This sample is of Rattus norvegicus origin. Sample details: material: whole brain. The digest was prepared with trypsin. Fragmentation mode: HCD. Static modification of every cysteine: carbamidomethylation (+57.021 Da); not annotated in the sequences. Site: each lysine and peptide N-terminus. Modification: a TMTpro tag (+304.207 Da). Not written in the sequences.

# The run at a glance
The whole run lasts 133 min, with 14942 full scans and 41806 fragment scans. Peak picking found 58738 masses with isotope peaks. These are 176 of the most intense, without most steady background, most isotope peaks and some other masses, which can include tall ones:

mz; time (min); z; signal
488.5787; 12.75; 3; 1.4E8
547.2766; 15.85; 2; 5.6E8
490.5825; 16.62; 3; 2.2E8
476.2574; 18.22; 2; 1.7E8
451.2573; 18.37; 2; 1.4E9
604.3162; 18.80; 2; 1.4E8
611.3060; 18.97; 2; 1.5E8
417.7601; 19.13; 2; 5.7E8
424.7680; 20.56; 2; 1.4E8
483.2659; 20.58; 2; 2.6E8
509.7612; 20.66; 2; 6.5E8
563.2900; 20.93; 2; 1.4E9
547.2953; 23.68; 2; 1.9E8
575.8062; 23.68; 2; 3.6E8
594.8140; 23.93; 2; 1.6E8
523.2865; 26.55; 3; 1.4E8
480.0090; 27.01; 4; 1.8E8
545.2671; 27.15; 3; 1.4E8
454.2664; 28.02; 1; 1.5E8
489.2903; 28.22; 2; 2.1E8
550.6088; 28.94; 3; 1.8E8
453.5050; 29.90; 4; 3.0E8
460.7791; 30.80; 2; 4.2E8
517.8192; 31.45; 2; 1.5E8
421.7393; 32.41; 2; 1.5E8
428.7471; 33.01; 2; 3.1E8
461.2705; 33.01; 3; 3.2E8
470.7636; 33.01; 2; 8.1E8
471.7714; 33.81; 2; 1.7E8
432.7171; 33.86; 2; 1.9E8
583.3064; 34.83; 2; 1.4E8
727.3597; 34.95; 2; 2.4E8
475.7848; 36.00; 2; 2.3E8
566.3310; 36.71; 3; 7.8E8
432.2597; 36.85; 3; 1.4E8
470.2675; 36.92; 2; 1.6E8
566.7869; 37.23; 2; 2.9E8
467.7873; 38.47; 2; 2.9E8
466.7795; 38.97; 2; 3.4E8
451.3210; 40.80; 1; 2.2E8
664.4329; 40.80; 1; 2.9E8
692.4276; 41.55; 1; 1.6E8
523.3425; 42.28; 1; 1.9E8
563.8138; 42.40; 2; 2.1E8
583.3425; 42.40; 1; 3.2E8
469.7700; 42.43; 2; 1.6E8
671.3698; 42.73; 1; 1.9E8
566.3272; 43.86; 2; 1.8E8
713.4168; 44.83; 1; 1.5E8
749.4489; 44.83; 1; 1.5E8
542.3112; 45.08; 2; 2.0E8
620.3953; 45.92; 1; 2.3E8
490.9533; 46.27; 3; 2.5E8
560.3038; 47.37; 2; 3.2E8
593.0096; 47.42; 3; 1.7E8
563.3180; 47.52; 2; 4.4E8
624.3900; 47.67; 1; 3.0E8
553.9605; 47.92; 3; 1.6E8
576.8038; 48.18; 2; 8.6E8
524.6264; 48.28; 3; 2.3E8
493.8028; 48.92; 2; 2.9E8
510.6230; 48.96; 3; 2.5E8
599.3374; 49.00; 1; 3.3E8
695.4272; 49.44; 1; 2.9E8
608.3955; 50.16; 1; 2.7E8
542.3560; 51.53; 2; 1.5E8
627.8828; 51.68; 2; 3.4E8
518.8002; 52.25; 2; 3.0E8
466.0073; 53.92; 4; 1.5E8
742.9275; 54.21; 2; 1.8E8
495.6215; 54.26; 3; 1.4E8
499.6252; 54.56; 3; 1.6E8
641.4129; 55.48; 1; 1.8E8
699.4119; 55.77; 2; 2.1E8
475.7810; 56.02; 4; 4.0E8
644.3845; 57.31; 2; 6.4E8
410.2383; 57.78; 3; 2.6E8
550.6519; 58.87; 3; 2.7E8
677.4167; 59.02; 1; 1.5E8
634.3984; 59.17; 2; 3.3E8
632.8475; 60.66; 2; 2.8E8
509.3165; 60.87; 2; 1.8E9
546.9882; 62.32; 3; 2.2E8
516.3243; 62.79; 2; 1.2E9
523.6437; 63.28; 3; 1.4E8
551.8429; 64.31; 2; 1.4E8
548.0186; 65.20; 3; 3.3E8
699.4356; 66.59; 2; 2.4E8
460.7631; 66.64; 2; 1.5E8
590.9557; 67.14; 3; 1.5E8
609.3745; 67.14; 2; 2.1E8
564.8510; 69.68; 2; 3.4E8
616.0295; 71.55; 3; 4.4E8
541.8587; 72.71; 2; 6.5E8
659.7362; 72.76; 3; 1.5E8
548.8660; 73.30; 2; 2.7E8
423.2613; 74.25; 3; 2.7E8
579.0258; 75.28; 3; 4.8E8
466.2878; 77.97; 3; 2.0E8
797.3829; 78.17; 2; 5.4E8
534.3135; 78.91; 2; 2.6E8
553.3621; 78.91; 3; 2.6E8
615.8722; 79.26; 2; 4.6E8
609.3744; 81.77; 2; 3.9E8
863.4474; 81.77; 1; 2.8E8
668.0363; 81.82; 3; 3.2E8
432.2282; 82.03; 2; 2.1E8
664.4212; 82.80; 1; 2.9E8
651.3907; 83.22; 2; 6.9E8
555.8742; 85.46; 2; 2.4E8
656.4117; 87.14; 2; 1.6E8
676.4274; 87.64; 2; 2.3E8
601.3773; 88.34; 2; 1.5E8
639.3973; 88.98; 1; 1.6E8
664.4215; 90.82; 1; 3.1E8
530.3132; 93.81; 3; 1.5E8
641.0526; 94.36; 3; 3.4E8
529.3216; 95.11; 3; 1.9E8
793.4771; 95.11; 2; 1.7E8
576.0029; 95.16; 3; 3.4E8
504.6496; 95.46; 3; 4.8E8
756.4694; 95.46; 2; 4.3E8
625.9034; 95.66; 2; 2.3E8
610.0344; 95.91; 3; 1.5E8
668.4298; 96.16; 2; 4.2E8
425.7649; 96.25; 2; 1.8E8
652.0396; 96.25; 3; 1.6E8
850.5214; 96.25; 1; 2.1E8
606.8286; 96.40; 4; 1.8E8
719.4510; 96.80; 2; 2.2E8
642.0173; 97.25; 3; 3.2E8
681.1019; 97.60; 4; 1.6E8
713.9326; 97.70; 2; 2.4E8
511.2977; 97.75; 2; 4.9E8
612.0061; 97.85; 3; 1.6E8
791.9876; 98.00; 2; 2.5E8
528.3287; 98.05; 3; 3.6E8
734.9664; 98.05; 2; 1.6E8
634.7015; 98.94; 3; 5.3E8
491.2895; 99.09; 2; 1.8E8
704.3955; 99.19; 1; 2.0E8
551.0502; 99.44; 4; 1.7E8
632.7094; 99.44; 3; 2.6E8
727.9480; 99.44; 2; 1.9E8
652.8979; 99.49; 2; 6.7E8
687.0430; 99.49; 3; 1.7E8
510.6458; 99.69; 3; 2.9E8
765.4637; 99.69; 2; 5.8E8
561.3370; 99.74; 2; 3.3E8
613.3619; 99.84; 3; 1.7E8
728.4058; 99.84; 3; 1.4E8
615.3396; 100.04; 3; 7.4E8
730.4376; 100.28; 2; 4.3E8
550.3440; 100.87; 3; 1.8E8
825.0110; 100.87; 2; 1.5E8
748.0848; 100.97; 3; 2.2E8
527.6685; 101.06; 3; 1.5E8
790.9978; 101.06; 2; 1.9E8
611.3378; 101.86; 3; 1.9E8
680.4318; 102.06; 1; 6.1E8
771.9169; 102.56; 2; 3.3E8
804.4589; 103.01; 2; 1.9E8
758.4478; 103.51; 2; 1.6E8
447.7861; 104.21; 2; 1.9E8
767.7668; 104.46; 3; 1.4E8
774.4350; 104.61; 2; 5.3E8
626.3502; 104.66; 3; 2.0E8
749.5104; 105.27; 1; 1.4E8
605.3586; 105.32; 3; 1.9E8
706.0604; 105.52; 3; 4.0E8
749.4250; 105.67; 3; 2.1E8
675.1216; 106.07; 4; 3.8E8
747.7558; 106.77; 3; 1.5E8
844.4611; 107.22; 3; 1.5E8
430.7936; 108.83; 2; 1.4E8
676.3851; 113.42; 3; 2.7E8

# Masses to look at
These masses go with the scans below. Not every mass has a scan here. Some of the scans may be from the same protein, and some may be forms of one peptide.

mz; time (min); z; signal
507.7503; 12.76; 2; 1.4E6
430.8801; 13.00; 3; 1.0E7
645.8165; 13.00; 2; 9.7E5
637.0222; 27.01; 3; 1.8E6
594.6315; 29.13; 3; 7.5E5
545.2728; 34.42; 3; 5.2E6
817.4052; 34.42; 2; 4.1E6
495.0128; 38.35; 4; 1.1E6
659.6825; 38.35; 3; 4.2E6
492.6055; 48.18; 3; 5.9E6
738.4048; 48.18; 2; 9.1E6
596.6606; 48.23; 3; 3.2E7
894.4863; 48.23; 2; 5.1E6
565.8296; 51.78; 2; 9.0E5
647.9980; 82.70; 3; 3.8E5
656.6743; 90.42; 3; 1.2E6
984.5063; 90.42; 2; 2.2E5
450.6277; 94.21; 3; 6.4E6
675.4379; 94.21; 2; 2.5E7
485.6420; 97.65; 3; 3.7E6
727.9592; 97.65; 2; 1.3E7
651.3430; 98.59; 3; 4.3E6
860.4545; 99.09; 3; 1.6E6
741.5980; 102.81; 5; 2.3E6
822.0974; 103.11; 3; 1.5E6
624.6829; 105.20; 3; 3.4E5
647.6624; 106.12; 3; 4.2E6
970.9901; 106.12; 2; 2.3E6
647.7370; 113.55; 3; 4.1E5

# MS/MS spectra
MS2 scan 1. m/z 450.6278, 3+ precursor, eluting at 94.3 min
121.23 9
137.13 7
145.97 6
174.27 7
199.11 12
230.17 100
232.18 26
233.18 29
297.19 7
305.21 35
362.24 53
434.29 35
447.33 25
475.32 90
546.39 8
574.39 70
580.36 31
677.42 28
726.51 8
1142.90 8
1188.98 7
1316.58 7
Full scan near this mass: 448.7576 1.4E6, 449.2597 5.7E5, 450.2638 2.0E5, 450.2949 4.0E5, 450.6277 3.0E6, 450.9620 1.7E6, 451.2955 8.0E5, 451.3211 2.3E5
Peak annotations:
305.21	tag ion
362.24	b1
434.29	y1-NH3
447.33	a2
475.32	b2
546.39	a3
574.39	b3
580.36	y2
677.42	y3
Sequences that fit:
1. GIVVPEK (95%)

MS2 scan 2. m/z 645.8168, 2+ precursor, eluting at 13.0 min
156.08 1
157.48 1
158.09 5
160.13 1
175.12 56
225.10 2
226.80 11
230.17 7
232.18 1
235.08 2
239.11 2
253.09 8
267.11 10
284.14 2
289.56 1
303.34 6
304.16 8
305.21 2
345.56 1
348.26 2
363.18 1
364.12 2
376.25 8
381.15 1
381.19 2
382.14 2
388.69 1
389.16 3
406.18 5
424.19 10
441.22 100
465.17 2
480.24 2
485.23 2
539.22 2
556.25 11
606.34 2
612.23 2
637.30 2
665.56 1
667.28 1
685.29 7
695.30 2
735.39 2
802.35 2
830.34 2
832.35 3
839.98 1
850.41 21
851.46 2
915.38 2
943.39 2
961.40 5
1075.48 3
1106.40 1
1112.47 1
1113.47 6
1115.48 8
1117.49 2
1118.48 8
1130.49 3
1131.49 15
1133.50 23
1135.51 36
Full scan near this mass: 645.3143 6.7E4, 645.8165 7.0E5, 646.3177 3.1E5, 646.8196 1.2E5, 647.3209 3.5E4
Peak annotations:
158.09	y1-NH3
175.12	y1
225.10	internal-DH-CO
239.11	internal-HE-CO
253.09	internal-DH
267.11	internal-HE
304.16	y2
305.21	tag ion
348.26	a1
364.12	internal-EDH-H2O
376.25	b1
382.14	internal-EDH
424.19	y3-NH3
441.22	y3
485.23	b6-H2O++
539.22	y4-NH3
556.25	y4
606.34	b3
637.30	p-NH3++
667.28	y5-H2O
685.29	y5
735.39	b4
850.41	b5
915.38	y7
Sequences that fit:
1. ATEEDHER (99%)

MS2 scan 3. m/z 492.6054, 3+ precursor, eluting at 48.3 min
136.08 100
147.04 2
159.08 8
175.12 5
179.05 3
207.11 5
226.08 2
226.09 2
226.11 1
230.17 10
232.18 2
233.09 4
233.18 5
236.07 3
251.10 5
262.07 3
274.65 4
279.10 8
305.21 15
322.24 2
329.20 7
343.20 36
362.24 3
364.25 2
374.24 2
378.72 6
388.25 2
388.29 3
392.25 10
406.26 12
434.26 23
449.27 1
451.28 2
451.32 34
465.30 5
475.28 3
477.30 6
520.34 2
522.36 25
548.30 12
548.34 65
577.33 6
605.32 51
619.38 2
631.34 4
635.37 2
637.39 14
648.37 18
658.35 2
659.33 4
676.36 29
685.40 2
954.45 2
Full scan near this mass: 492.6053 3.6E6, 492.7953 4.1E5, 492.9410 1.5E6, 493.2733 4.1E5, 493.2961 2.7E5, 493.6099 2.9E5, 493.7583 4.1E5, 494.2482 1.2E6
Peak annotations:
136.08	immonium Y
251.10	internal-YD-CO
279.10	internal-YD
305.21	tag ion
406.26	a1
434.26	b1
451.32	y1
522.36	y2
548.30	b2
577.33	a3
605.32	b3
619.38	y3-H2O
637.39	y3
648.37	a4
658.35	b4-H2O
659.33	b4-NH3
676.36	b4
954.45	b6
Sequences that fit:
1. ENGAYDAK (99%)

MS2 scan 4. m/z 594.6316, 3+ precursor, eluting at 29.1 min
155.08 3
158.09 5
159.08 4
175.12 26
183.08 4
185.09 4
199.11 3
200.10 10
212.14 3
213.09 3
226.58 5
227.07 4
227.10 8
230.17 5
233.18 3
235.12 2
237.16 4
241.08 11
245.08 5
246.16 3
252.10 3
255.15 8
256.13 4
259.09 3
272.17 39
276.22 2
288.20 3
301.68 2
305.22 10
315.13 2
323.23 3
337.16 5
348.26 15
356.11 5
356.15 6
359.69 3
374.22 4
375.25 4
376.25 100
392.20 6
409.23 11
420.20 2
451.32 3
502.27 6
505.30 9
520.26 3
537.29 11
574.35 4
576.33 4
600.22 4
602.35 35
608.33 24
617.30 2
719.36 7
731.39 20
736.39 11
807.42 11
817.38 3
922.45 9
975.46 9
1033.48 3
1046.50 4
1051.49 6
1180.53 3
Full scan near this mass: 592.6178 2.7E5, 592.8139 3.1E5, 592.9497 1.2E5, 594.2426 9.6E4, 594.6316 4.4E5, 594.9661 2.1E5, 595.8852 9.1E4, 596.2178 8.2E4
Peak annotations:
158.09	y1-NH3
175.12	y1
199.11	internal-PE-CO
200.10	internal-AQ
227.07	internal-ED-H2O
227.10	internal-PE
235.12	internal-HP
241.08	internal-EE-H2O
245.08	internal-ED
255.15	y2-NH3
259.09	internal-EE
272.17	y2
305.22	tag ion
315.13	internal-DAQ
337.16	internal-AQH
348.26	a1
356.15	internal-PEE
376.25	b1
392.20	y3-NH3
409.23	y3
520.26	y4-NH3
537.29	y4
574.35	a3
600.22	internal-PEEED
602.35	b3
608.33	y5
719.36	y6-NH3
731.39	b4
736.39	y6
807.42	y7
922.45	y8
975.46	b6
1033.48	y9-H2O
1046.50	b7
1051.49	y9
1180.53	y10
Sequences that fit:
1. APEEEDAQAQHPR (99%)

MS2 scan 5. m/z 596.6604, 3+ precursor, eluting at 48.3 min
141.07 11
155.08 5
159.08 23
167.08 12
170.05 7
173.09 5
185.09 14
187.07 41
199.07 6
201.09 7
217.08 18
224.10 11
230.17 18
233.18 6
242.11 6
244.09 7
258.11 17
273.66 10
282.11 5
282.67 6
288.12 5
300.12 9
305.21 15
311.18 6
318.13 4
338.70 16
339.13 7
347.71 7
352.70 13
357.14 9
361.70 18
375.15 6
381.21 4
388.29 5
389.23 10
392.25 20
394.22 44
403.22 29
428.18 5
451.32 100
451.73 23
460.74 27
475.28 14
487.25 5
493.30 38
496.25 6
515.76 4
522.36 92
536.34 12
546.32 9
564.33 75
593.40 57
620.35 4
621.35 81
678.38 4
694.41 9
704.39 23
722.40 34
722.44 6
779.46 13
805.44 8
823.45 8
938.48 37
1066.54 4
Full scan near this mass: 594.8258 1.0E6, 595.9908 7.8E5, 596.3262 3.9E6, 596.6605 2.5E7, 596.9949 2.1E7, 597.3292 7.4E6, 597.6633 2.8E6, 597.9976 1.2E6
Peak annotations:
141.07	internal-GT-H2O
155.08	internal-TA-H2O
159.08	internal-GT
173.09	internal-TA
187.07	internal-DA
199.07	internal-TD-H2O
201.09	internal-EA
217.08	internal-TD
244.09	internal-DAG
258.11	internal-AGE
288.12	internal-TDA
300.12	internal-TTD-H2O
305.21	tag ion
318.13	internal-TTD
375.15	internal-GTTD
392.25	b1
451.32	y1
475.28	b2-H2O
493.30	b2
522.36	y2
536.34	a3
546.32	b3-H2O
564.33	b3
593.40	y3
621.35	b4
694.41	a5
704.39	b5-H2O
722.40	b5
722.44	y4
779.46	y5
805.44	b6-H2O
823.45	b6
938.48	b7
1066.54	b9
Sequences that fit:
1. STAGTTDAGEAAK (99%)

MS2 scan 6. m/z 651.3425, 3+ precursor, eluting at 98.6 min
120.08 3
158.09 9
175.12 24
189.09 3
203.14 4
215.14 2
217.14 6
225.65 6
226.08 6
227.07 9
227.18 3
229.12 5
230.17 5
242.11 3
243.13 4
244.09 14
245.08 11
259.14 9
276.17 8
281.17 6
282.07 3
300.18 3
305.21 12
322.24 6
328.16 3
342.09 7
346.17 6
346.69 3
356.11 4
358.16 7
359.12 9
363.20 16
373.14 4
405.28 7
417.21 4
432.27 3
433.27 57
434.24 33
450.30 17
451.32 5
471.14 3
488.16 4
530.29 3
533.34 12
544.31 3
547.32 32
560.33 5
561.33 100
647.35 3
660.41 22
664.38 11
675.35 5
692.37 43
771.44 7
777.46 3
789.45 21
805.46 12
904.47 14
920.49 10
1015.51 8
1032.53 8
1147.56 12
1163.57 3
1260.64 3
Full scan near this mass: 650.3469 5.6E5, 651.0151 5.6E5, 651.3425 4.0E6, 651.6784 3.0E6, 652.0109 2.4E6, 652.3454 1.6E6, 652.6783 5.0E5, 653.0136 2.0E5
Peak annotations:
158.09	y1-NH3
175.12	y1
189.09	internal-ST
215.14	internal-EL-CO
227.07	internal-DE-H2O
227.18	internal-LL
229.12	internal-LD
243.13	internal-EL
244.09	internal-DQ
245.08	internal-DE
259.14	y2-NH3
276.17	y2
305.21	tag ion
346.17	y3-NH3
358.16	internal-DEL
359.12	internal-DQD
363.20	y3
373.14	internal-QDE
405.28	a1
417.21	y4-NH3
433.27	b1
434.24	y4
488.16	internal-DQDE
530.29	y5-NH3
533.34	a2
544.31	b2-NH3
547.32	y5
561.33	b2
660.41	y6
664.38	a3
675.35	b3-NH3
692.37	b3
771.44	y7-H2O
777.46	a4
789.45	y7
805.46	b4
904.47	y8
920.49	b5
1015.51	y9-NH3
1032.53	y9
1147.56	y10
1163.57	b7
1260.64	y11
Sequences that fit:
1. QQMLDQDELLASTR (99%)

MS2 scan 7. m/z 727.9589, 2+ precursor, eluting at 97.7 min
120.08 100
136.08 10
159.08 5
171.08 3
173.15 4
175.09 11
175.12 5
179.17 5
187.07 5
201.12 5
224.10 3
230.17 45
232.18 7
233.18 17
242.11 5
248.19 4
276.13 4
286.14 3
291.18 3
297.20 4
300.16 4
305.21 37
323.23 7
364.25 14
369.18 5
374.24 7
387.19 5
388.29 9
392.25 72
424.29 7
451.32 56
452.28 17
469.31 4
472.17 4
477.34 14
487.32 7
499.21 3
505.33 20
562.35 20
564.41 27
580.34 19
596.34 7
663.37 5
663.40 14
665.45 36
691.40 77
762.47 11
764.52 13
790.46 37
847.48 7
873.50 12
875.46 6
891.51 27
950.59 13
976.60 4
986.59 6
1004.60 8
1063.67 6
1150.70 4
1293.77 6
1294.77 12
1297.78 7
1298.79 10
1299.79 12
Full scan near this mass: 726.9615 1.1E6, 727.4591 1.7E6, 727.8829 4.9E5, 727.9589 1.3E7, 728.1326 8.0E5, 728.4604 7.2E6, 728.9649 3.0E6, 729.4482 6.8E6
Peak annotations:
159.08	internal-GE-CO
187.07	internal-GE
201.12	internal-VT
286.14	internal-GEV
300.16	internal-IGE
305.21	tag ion
364.25	a1
387.19	internal-GEVT
392.25	b1
451.32	y1
477.34	a2
487.32	b2-H2O
505.33	b2
562.35	b3
564.41	y2
663.40	a4
665.45	y3
691.40	b4
762.47	a5
764.52	y4
790.46	b5
873.50	b6-H2O
891.51	b6
950.59	y6
976.60	a7
986.59	b7-H2O
1004.60	b7
1063.67	y7
Sequences that fit:
1. SIGEVTLK (99%)

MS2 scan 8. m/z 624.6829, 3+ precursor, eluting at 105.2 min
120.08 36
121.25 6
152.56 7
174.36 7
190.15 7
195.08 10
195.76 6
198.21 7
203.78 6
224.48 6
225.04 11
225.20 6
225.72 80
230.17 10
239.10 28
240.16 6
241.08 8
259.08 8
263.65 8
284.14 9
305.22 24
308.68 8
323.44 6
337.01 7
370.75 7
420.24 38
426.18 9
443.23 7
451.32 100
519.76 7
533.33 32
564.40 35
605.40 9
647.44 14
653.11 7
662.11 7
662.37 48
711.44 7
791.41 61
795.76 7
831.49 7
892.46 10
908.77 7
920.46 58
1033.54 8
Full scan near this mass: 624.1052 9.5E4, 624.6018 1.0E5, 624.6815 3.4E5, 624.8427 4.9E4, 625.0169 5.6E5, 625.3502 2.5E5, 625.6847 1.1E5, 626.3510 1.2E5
Peak annotations:
305.22	tag ion
420.24	b1
451.32	y1
533.33	b2
564.40	y2
647.44	y3-CH4SO
662.37	b3
711.44	y3
791.41	b4
892.46	a5
920.46	b5
1033.54	b6
Sequences that fit:
1. DLEEEIQM(+15.99)LK (99%)

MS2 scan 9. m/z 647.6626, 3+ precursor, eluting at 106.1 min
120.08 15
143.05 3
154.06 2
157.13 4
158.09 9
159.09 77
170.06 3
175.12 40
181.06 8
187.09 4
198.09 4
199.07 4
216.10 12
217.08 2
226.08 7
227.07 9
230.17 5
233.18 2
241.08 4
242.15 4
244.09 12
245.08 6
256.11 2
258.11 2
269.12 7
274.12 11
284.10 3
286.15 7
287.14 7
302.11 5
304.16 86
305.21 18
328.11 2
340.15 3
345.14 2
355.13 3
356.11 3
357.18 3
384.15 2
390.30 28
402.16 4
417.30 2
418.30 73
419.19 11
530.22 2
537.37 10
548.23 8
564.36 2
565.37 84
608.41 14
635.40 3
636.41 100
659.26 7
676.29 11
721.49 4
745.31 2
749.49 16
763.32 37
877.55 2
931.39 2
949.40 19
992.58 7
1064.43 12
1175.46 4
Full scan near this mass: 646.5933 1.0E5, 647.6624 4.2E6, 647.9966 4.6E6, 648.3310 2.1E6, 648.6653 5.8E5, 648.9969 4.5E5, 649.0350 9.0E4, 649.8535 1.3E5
Peak annotations:
120.08	immonium F
158.09	y1-NH3
159.09	immonium W
175.12	y1
198.09	internal-SQ-H2O
216.10	internal-SQ
217.08	internal-ED-CO
227.07	internal-ED-H2O
242.15	internal-LQ
244.09	internal-QD
245.08	internal-ED
256.11	internal-WS-H2O
258.11	internal-QE
274.12	internal-WS
286.15	y2-H2O
287.14	y2-NH3
302.11	internal-DW
304.16	y2
305.21	tag ion
345.14	internal-SQE
357.18	internal-LQD
390.30	a1
402.16	y3-NH3
418.30	b1
419.19	y3
530.22	y4-H2O
537.37	a2
548.23	y4
565.37	b2
608.41	a3
636.41	b3
659.26	y5-NH3
676.29	y5
721.49	a4
745.31	y6-H2O
749.49	b4
763.32	y6
877.55	b5
931.39	y7-H2O
949.40	y7
992.58	b6
1064.43	y8
1175.46	y9-NH3
Sequences that fit:
1. IFALQDWSQEDER (99%)

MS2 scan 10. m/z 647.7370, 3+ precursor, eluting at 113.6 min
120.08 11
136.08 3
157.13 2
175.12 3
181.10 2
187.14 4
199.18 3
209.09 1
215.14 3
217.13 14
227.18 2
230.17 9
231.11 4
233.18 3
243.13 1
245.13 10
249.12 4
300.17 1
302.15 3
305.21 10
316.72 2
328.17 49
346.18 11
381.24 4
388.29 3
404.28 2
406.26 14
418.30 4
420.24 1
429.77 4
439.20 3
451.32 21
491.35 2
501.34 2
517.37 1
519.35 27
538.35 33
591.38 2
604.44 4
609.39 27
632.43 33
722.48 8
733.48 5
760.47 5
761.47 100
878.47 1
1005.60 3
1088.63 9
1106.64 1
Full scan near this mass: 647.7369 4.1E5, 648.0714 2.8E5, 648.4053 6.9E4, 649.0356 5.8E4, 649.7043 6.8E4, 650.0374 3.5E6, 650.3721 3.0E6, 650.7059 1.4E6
Peak annotations:
120.08	immonium F
187.14	internal-TL-CO
199.18	internal-LI-CO
215.14	internal-TL
217.13	internal-PF-CO
227.18	internal-LI
231.11	internal-FT-H2O
243.13	internal-IE
245.13	internal-PF
249.12	internal-FT
305.21	tag ion
328.17	internal-PFT-H2O
346.18	internal-PFT
406.26	b1
451.32	y1
491.35	a2
501.34	b2-H2O
519.35	b2
538.35	y2
591.38	y3-H2O
604.44	a3
609.39	y3
632.43	b3
722.48	y4
733.48	a4
761.47	b4
1005.60	b6
1088.63	b7-H2O
1106.64	b7
Sequences that fit:
1. TLIEPFTLLASK (99%)

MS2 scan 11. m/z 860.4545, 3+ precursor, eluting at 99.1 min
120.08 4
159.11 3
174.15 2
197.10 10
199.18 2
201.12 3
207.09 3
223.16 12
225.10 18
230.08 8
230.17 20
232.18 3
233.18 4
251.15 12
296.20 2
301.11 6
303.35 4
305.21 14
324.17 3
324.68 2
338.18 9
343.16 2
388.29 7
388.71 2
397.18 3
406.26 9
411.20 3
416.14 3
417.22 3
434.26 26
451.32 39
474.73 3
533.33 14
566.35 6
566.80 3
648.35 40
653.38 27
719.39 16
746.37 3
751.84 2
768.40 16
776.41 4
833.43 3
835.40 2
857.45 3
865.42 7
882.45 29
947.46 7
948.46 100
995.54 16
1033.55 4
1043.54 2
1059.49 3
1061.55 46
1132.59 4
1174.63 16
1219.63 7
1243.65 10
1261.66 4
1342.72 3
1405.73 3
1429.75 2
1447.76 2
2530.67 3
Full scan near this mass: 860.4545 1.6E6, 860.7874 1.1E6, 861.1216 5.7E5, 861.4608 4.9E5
Peak annotations:
197.10	internal-SH-CO
201.12	internal-IS
207.09	internal-SH-H2O
223.16	internal-HL-CO
225.10	internal-SH
230.08	internal-ND
251.15	internal-HL
301.11	internal-DAGG
305.21	tag ion
324.17	internal-VSH
338.18	internal-SHL
343.16	internal-LND
406.26	a1
411.20	internal-SVSH
434.26	b1
451.32	y1
533.33	b2
566.35	y2
566.80	y7++
648.35	b3
653.38	y3
719.39	b4
768.40	y4
776.41	b5
833.43	b6
865.42	y5-NH3
882.45	y5
948.46	b7
995.54	y6
1033.55	a8
1043.54	b8-H2O
1061.55	b8
1132.59	y7
1174.63	b9
1219.63	y8
1243.65	b10-H2O
1261.66	b10
1342.72	b11-H2O
1405.73	y10
1429.75	b12-H2O
1447.76	b12
Sequences that fit:
1. EVDAGGDLISVSHLNDSDK (99%)

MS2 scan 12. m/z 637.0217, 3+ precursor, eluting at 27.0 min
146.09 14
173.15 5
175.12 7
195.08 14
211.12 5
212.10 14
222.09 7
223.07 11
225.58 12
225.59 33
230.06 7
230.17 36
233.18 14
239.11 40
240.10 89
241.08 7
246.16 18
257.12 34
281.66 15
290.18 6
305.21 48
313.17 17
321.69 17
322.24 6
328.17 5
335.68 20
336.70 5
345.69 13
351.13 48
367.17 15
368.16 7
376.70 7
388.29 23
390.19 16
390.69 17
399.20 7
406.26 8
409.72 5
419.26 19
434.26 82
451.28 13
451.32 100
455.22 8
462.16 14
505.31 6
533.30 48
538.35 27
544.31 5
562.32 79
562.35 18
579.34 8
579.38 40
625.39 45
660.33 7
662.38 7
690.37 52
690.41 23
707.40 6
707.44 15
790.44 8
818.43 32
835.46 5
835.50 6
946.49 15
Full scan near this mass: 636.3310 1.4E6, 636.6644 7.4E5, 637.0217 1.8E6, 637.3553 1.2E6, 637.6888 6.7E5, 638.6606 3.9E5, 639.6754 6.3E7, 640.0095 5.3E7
Peak annotations:
305.21	tag ion
406.26	a1
434.26	b1
451.32	y1
544.31	b2-H2O
562.32	b2
562.35	y2-NH3
579.38	y2
662.38	a3
690.37	b3
690.41	y3-NH3
707.44	y3
790.44	a4
818.43	b4
835.50	y4
946.49	b5
Sequences that fit:
1. EQQQQQQQQK (99%)

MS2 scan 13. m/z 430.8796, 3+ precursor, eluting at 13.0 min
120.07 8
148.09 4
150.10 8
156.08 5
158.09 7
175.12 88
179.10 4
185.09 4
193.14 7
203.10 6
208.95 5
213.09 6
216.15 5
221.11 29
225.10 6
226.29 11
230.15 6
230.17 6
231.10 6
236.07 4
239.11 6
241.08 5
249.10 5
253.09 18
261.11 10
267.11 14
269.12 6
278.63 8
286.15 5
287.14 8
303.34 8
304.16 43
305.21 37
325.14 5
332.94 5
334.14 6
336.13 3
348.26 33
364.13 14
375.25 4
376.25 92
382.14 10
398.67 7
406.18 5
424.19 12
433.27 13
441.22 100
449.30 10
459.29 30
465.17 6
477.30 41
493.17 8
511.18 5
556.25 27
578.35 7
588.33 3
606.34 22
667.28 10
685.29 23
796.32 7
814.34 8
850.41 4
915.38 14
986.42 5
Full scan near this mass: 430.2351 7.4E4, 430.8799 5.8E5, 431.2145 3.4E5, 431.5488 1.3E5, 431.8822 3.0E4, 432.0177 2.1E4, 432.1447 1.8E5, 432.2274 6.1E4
The same neutral mass as scan 2, in a different charge state and at about the same time. The peaks in common include scan 2's b3, b5, y1, y2, y3, y4, y5 and y7.
Peak annotations:
158.09	y1-NH3
175.12	y1
203.10	internal-TE-CO
213.09	internal-TE-H2O
221.11	y3++
225.10	internal-DH-CO
231.10	internal-TE
239.11	internal-HE-CO
249.10	internal-HE-H2O
253.09	internal-DH
267.11	internal-HE
278.63	y4++
286.15	y2-H2O
287.14	y2-NH3
304.16	y2
305.21	tag ion
334.14	y5-H2O++
348.26	a1
364.13	internal-EDH-H2O
376.25	b1
382.14	internal-EDH
398.67	y6-H2O++
424.19	y3-NH3
441.22	y3
449.30	a2
459.29	b2-H2O
477.30	b2
511.18	internal-EEDH
556.25	y4
578.35	a3
588.33	b3-H2O
606.34	b3
667.28	y5-H2O
685.29	y5
796.32	y6-H2O
814.34	y6
850.41	b5
915.38	y7
Sequences that fit:
1. ATEEDHER (99%)

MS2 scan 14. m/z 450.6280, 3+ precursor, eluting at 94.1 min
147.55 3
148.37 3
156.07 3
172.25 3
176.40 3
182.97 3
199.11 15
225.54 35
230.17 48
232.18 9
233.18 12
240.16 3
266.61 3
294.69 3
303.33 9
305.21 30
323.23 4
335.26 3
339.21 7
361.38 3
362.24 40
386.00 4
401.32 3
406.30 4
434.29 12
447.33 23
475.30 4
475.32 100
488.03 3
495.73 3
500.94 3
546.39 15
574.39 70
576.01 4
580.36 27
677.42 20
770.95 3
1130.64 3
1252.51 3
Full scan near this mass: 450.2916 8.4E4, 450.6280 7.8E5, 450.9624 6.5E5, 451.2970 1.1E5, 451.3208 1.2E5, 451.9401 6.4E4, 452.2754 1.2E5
The same precursor as scan 1 and at about the same time. The peaks in common include that scan's b1, b2, b3, y2 and y3.
Peak annotations:
305.21	tag ion
339.21	y3++
362.24	b1
434.29	y1-NH3
447.33	a2
475.32	b2
546.39	a3
574.39	b3
580.36	y2
677.42	y3
Sequences that fit:
1. GIVVPEK (85%)
2. none of these (15%)

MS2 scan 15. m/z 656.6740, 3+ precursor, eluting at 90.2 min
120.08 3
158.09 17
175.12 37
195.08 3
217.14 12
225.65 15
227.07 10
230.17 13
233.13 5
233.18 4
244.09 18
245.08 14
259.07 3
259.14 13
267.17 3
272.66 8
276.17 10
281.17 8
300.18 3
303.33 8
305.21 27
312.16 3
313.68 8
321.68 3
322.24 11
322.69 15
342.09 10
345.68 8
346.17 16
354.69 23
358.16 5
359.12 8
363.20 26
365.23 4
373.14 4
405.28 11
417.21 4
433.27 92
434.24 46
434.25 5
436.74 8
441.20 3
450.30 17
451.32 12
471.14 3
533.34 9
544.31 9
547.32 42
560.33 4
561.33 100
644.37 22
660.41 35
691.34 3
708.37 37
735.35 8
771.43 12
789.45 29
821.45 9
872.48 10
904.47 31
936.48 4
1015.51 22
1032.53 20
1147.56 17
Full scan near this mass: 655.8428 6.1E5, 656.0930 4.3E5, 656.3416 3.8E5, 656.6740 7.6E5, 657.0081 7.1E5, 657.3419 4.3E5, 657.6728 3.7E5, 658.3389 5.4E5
Relative to scan 6, the neutral mass is about 15.99 Da heavier. Shared peaks include scan 6's y3, y4, y5, y6, y7, y8, y9 and y10. Moved by the same mass: that scan's b3 to 708.37, b4 to 821.45, b5 to 936.48.
Peak annotations:
158.09	y1-NH3
175.12	y1
227.07	internal-DE-H2O
244.09	internal-DQ
245.08	internal-DE
259.14	y2-NH3
276.17	y2
305.21	tag ion
346.17	y3-NH3
358.16	internal-DEL
359.12	internal-DQD
363.20	y3
373.14	internal-QDE
405.28	a1
417.21	y4-NH3
433.27	b1
434.24	y4
533.34	a2
544.31	b2-NH3
547.32	y5
561.33	b2
644.37	b3-CH4SO
660.41	y6
691.34	b3-NH3
708.37	b3
771.43	y7-H2O
789.45	y7
821.45	b4
872.48	b5-CH4SO
904.47	y8
936.48	b5
1015.51	y9-NH3
1032.53	y9
1147.56	y10
Sequences that fit:
1. QQM(+15.99)LDQDELLASTR (99%)

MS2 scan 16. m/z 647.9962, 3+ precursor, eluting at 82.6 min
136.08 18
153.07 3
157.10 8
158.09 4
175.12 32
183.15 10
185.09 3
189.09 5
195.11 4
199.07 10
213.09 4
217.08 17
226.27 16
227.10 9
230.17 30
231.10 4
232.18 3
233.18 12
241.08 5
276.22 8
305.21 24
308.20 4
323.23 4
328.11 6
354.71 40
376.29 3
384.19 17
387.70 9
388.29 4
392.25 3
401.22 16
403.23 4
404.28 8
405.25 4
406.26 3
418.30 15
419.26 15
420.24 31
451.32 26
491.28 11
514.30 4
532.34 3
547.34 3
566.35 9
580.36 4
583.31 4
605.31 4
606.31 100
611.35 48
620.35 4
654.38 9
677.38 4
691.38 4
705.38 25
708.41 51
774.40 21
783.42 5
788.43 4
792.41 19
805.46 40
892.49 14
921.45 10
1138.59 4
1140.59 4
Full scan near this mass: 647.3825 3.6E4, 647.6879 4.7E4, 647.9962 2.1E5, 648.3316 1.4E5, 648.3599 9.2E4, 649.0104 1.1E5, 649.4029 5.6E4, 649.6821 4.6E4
Peak annotations:
157.10	internal-SP-CO
158.09	y1-NH3
175.12	y1
185.09	internal-SP
189.09	internal-SE-CO
195.11	internal-PP
199.07	internal-SE-H2O
217.08	internal-SE
227.10	internal-PE
305.21	tag ion
308.20	internal-PPL
354.71	y6++
384.19	y3-NH3
392.25	a1
401.22	y3
403.23	y7++
405.25	internal-PPPL
420.24	b1
491.28	b2
514.30	y4
606.31	b3
611.35	y5
677.38	a4
691.38	y6-NH3
705.38	b4
708.41	y6
774.40	b5-H2O
788.43	y7-NH3
792.41	b5
805.46	y7
892.49	y8
921.45	b6
Sequences that fit:
1. DADVSEESPPPLPER (99%)

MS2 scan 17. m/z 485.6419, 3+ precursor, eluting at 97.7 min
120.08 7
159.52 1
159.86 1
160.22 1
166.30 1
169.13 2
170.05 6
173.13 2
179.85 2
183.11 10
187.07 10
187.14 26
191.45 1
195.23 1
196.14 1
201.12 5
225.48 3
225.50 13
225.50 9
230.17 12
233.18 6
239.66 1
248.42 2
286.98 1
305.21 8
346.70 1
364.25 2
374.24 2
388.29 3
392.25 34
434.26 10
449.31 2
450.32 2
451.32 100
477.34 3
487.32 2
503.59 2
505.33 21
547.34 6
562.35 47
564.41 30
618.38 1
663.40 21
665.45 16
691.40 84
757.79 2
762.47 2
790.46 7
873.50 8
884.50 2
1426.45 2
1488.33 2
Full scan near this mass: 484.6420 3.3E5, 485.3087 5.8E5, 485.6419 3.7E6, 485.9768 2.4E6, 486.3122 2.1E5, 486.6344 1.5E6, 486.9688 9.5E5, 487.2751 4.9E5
Same neutral mass as scan 7, in a different charge state and at about the same time. The peaks in common include that scan's b1, b2, b3, b4, b5, y1, y2 and y3.
Peak annotations:
173.13	internal-VT-CO
183.11	internal-VT-H2O
187.07	internal-GE
201.12	internal-VT
305.21	tag ion
364.25	a1
392.25	b1
451.32	y1
477.34	a2
487.32	b2-H2O
505.33	b2
562.35	b3
564.41	y2
663.40	a4
665.45	y3
691.40	b4
762.47	a5
790.46	b5
873.50	b6-H2O
Sequences that fit:
1. SIGEVTLK (99%)

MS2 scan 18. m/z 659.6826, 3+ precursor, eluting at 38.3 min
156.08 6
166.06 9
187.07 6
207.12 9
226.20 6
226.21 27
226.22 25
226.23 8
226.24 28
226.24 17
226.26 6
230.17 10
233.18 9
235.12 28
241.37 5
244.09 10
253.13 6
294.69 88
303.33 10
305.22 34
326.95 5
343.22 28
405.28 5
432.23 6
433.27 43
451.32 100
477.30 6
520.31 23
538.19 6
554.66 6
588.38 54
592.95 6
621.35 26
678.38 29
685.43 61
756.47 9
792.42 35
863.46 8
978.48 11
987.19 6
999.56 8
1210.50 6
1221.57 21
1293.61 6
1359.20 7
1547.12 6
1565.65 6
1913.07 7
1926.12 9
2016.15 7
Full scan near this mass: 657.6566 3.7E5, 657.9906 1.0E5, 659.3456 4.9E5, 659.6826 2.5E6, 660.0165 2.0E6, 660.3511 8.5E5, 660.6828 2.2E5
Peak annotations:
187.07	internal-AD
207.12	internal-PH-CO
235.12	internal-PH
244.09	internal-DQ
294.69	y2++
305.22	tag ion
343.22	y3++
405.28	a1
433.27	b1
451.32	y1
520.31	b2
588.38	y2
621.35	b3
678.38	b4
685.43	y3
756.47	y4
792.42	b5
863.46	b6
978.48	b7
999.56	y6
1221.57	b9
Sequences that fit:
1. QSTGNADQDAPHK (99%)

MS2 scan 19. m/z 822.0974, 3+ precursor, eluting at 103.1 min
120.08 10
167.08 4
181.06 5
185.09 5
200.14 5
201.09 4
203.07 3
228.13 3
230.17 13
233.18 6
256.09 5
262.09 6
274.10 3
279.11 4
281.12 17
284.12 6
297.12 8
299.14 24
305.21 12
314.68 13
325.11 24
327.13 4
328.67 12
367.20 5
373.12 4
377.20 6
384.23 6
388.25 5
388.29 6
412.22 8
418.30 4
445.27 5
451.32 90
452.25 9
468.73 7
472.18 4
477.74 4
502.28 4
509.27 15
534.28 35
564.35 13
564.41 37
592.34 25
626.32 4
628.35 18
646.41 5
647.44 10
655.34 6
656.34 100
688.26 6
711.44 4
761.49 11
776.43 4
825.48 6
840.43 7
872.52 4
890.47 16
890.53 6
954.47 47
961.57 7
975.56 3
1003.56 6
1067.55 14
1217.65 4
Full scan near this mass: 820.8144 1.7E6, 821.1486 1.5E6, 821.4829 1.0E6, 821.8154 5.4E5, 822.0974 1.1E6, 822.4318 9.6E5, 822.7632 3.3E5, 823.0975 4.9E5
Peak annotations:
120.08	immonium F
167.08	internal-PS-H2O
185.09	internal-PS
200.14	internal-NI-CO
201.09	internal-AE
203.07	internal-DS
228.13	internal-NI
256.09	internal-DSA-H2O
262.09	internal-NM(+15.99)
274.10	internal-DSA
281.12	internal-PSN-H2O
299.14	internal-PSN
305.21	tag ion
412.22	internal-PSNI
445.27	b2-CH4SO
451.32	y1
452.25	b1
509.27	b2
564.41	y2
592.34	b3-CH4SO
626.32	internal-PSNIVD
628.35	a3
647.44	y3-CH4SO
656.34	b3
711.44	y3
761.49	y4-CH4SO
776.43	b5-CH4SO
825.48	y4
840.43	b5
890.47	b6-CH4SO
890.53	y5-CH4SO
954.47	b6
961.57	y6-CH4SO
1003.56	b7-CH4SO
1067.55	b7
1217.65	b9-CH4SO
Sequences that fit:
1. M(+15.99)GFPSNIVDSAAENM(+15.99)IK (99%)

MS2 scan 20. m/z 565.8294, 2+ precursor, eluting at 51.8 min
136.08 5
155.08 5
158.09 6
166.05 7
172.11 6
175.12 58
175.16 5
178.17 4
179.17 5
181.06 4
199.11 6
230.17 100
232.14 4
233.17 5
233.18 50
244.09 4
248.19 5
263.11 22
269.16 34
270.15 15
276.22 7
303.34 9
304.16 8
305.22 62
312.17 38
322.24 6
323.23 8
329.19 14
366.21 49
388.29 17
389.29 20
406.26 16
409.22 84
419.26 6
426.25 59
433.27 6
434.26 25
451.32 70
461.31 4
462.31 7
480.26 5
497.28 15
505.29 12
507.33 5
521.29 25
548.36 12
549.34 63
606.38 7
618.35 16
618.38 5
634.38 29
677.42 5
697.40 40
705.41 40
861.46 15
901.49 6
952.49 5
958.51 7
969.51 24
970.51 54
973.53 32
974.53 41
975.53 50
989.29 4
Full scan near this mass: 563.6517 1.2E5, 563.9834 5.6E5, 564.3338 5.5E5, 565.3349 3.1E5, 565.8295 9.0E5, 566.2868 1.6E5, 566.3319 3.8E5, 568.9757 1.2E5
Peak annotations:
158.09	y1-NH3
175.12	y1
232.14	y2
305.22	tag ion
312.17	y3-NH3
329.19	y3
406.26	a1
409.22	y4-NH3
426.25	y4
434.26	b1
480.26	y5-NH3
497.28	y5
521.29	b2
606.38	a3
634.38	b3
677.42	a4
697.40	y7
705.41	b4
Sequences that fit:
1. ESLAPPGR (98%)

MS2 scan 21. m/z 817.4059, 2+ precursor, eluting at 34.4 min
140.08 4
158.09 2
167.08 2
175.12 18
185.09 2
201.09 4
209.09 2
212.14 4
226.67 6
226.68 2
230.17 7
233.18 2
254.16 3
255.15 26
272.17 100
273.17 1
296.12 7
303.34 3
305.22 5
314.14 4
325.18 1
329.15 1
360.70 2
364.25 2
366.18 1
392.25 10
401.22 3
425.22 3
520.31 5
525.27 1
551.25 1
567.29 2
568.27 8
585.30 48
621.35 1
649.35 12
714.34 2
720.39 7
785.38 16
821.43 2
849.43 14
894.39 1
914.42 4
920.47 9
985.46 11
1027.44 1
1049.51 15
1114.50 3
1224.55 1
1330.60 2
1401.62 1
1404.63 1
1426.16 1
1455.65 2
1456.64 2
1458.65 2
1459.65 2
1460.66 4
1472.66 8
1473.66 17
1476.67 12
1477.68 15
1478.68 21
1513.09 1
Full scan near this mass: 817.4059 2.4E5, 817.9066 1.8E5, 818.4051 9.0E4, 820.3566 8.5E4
Peak annotations:
158.09	y1-NH3
167.08	internal-PS-H2O
175.12	y1
185.09	internal-PS
201.09	internal-EA
254.16	y2-H2O
255.15	y2-NH3
272.17	y2
296.12	internal-EPS-H2O
305.22	tag ion
314.14	internal-EPS
329.15	internal-QEA
364.25	a1
392.25	b1
401.22	y3
520.31	b2
567.29	y5-H2O
568.27	y5-NH3
585.30	y5
621.35	a3
649.35	b3
714.34	y6
720.39	b4
785.38	y7
821.43	a5
849.43	b5
914.42	y8
920.47	b6
985.46	y9
1049.51	b7
1114.50	y10
1224.55	y11-H2O
Sequences that fit:
1. SQEAEAEPSEPR (99%)

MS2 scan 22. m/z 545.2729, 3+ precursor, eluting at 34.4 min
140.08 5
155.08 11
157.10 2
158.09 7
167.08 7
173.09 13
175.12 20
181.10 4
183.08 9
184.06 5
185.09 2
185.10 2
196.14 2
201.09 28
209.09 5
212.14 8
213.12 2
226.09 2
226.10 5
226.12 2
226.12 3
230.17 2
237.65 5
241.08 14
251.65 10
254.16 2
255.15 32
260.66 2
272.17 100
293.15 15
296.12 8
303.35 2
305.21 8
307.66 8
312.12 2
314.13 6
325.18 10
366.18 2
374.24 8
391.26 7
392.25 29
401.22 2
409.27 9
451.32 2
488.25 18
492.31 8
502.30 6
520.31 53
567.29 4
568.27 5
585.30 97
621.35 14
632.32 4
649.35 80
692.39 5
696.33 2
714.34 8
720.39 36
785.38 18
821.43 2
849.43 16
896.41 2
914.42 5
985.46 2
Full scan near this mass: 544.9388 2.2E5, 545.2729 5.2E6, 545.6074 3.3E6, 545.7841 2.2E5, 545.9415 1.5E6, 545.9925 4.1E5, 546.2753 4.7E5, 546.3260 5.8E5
The same neutral mass as scan 21, at another charge and at about the same time. Shared peaks include scan 21's y1, y2, y3, y5, y6, y7, y8 and y9.
Peak annotations:
157.10	internal-PS-CO
158.09	y1-NH3
167.08	internal-PS-H2O
173.09	internal-EA-CO
175.12	y1
183.08	internal-EA-H2O
185.09	internal-PS
201.09	internal-EA
254.16	y2-H2O
255.15	y2-NH3
272.17	y2
293.15	y5++
296.12	internal-EPS-H2O
305.21	tag ion
314.13	internal-EPS
392.25	b1
401.22	y3
488.25	y4
492.31	a2
502.30	b2-H2O
520.31	b2
567.29	y5-H2O
568.27	y5-NH3
585.30	y5
621.35	a3
632.32	b3-NH3
649.35	b3
692.39	a4
696.33	y6-H2O
714.34	y6
720.39	b4
785.38	y7
821.43	a5
849.43	b5
896.41	y8-H2O
914.42	y8
985.46	y9
Sequences that fit:
1. SQEAEAEPSEPR (99%)

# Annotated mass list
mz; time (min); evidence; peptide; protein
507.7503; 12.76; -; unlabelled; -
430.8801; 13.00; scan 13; ATEEDHER; Erc1
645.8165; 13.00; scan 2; ATEEDHER; Erc1
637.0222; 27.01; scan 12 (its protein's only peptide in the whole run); EQQQQQQQQK; Abcf1 (rests on one peptide)
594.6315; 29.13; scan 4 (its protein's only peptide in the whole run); APEEEDAQAQHPR; Ankrd11 (rests on one peptide)
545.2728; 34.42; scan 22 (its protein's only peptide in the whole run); SQEAEAEPSEPR; Manbal (rests on one peptide)
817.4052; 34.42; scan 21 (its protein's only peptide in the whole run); SQEAEAEPSEPR; Manbal (rests on one peptide)
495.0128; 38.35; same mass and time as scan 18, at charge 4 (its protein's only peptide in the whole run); QSTGNADQDAPHK; Tmtc3 (rests on one peptide)
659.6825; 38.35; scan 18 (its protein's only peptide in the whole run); QSTGNADQDAPHK; Tmtc3 (rests on one peptide)
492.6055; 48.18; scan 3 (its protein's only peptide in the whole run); ENGAYDAK; Cops3 (rests on one peptide)
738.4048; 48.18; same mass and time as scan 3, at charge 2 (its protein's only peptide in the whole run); ENGAYDAK; Cops3 (rests on one peptide)
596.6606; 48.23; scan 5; STAGTTDAGEAAK; Map7d2
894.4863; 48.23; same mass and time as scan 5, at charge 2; STAGTTDAGEAAK; Map7d2
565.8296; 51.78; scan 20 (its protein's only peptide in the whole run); ESLAPPGR; Nr3c1 (rests on one peptide)
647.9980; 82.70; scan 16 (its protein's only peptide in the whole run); DADVSEESPPPLPER; Ptpn12 (rests on one peptide)
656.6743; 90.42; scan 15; QQM(+15.99)LDQDELLASTR; Kif5c
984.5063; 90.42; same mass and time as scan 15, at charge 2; QQM(+15.99)LDQDELLASTR; Kif5c
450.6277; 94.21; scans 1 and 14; GIVVPEK; Sars1
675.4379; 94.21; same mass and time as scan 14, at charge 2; GIVVPEK; Sars1
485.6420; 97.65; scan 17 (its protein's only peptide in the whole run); SIGEVTLK; Clip1 (rests on one peptide)
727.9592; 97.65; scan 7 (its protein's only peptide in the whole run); SIGEVTLK; Clip1 (rests on one peptide)
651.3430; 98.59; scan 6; QQMLDQDELLASTR; Kif5c
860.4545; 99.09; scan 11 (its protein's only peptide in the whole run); EVDAGGDLISVSHLNDSDK; Gsdme (rests on one peptide)
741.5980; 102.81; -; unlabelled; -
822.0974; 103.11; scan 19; M(+15.99)GFPSNIVDSAAENM(+15.99)IK; Sucla2
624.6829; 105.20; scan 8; DLEEEIQM(+15.99)LK; Erc1
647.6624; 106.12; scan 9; IFALQDWSQEDER; Sucla2
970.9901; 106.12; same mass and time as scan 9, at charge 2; IFALQDWSQEDER; Sucla2
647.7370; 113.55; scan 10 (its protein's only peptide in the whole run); TLIEPFTLLASK; Nkiras1 (rests on one peptide)

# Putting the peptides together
- Scans 2, 8 and 13: 2 peptides of ELKS/Rab6-interacting/CAST family member 1 (Erc1, Q811U3). These scans cover residues 325-332 and 400-409 of its 948 residues.
- Scans 9 and 19: 2 peptides of Succinate--CoA ligase [ADP-forming] subunit beta, mitochondrial (Sucla2, A0A8I6A1U8). These scans cover residues 228-244 and 276-288 of its 451 residues.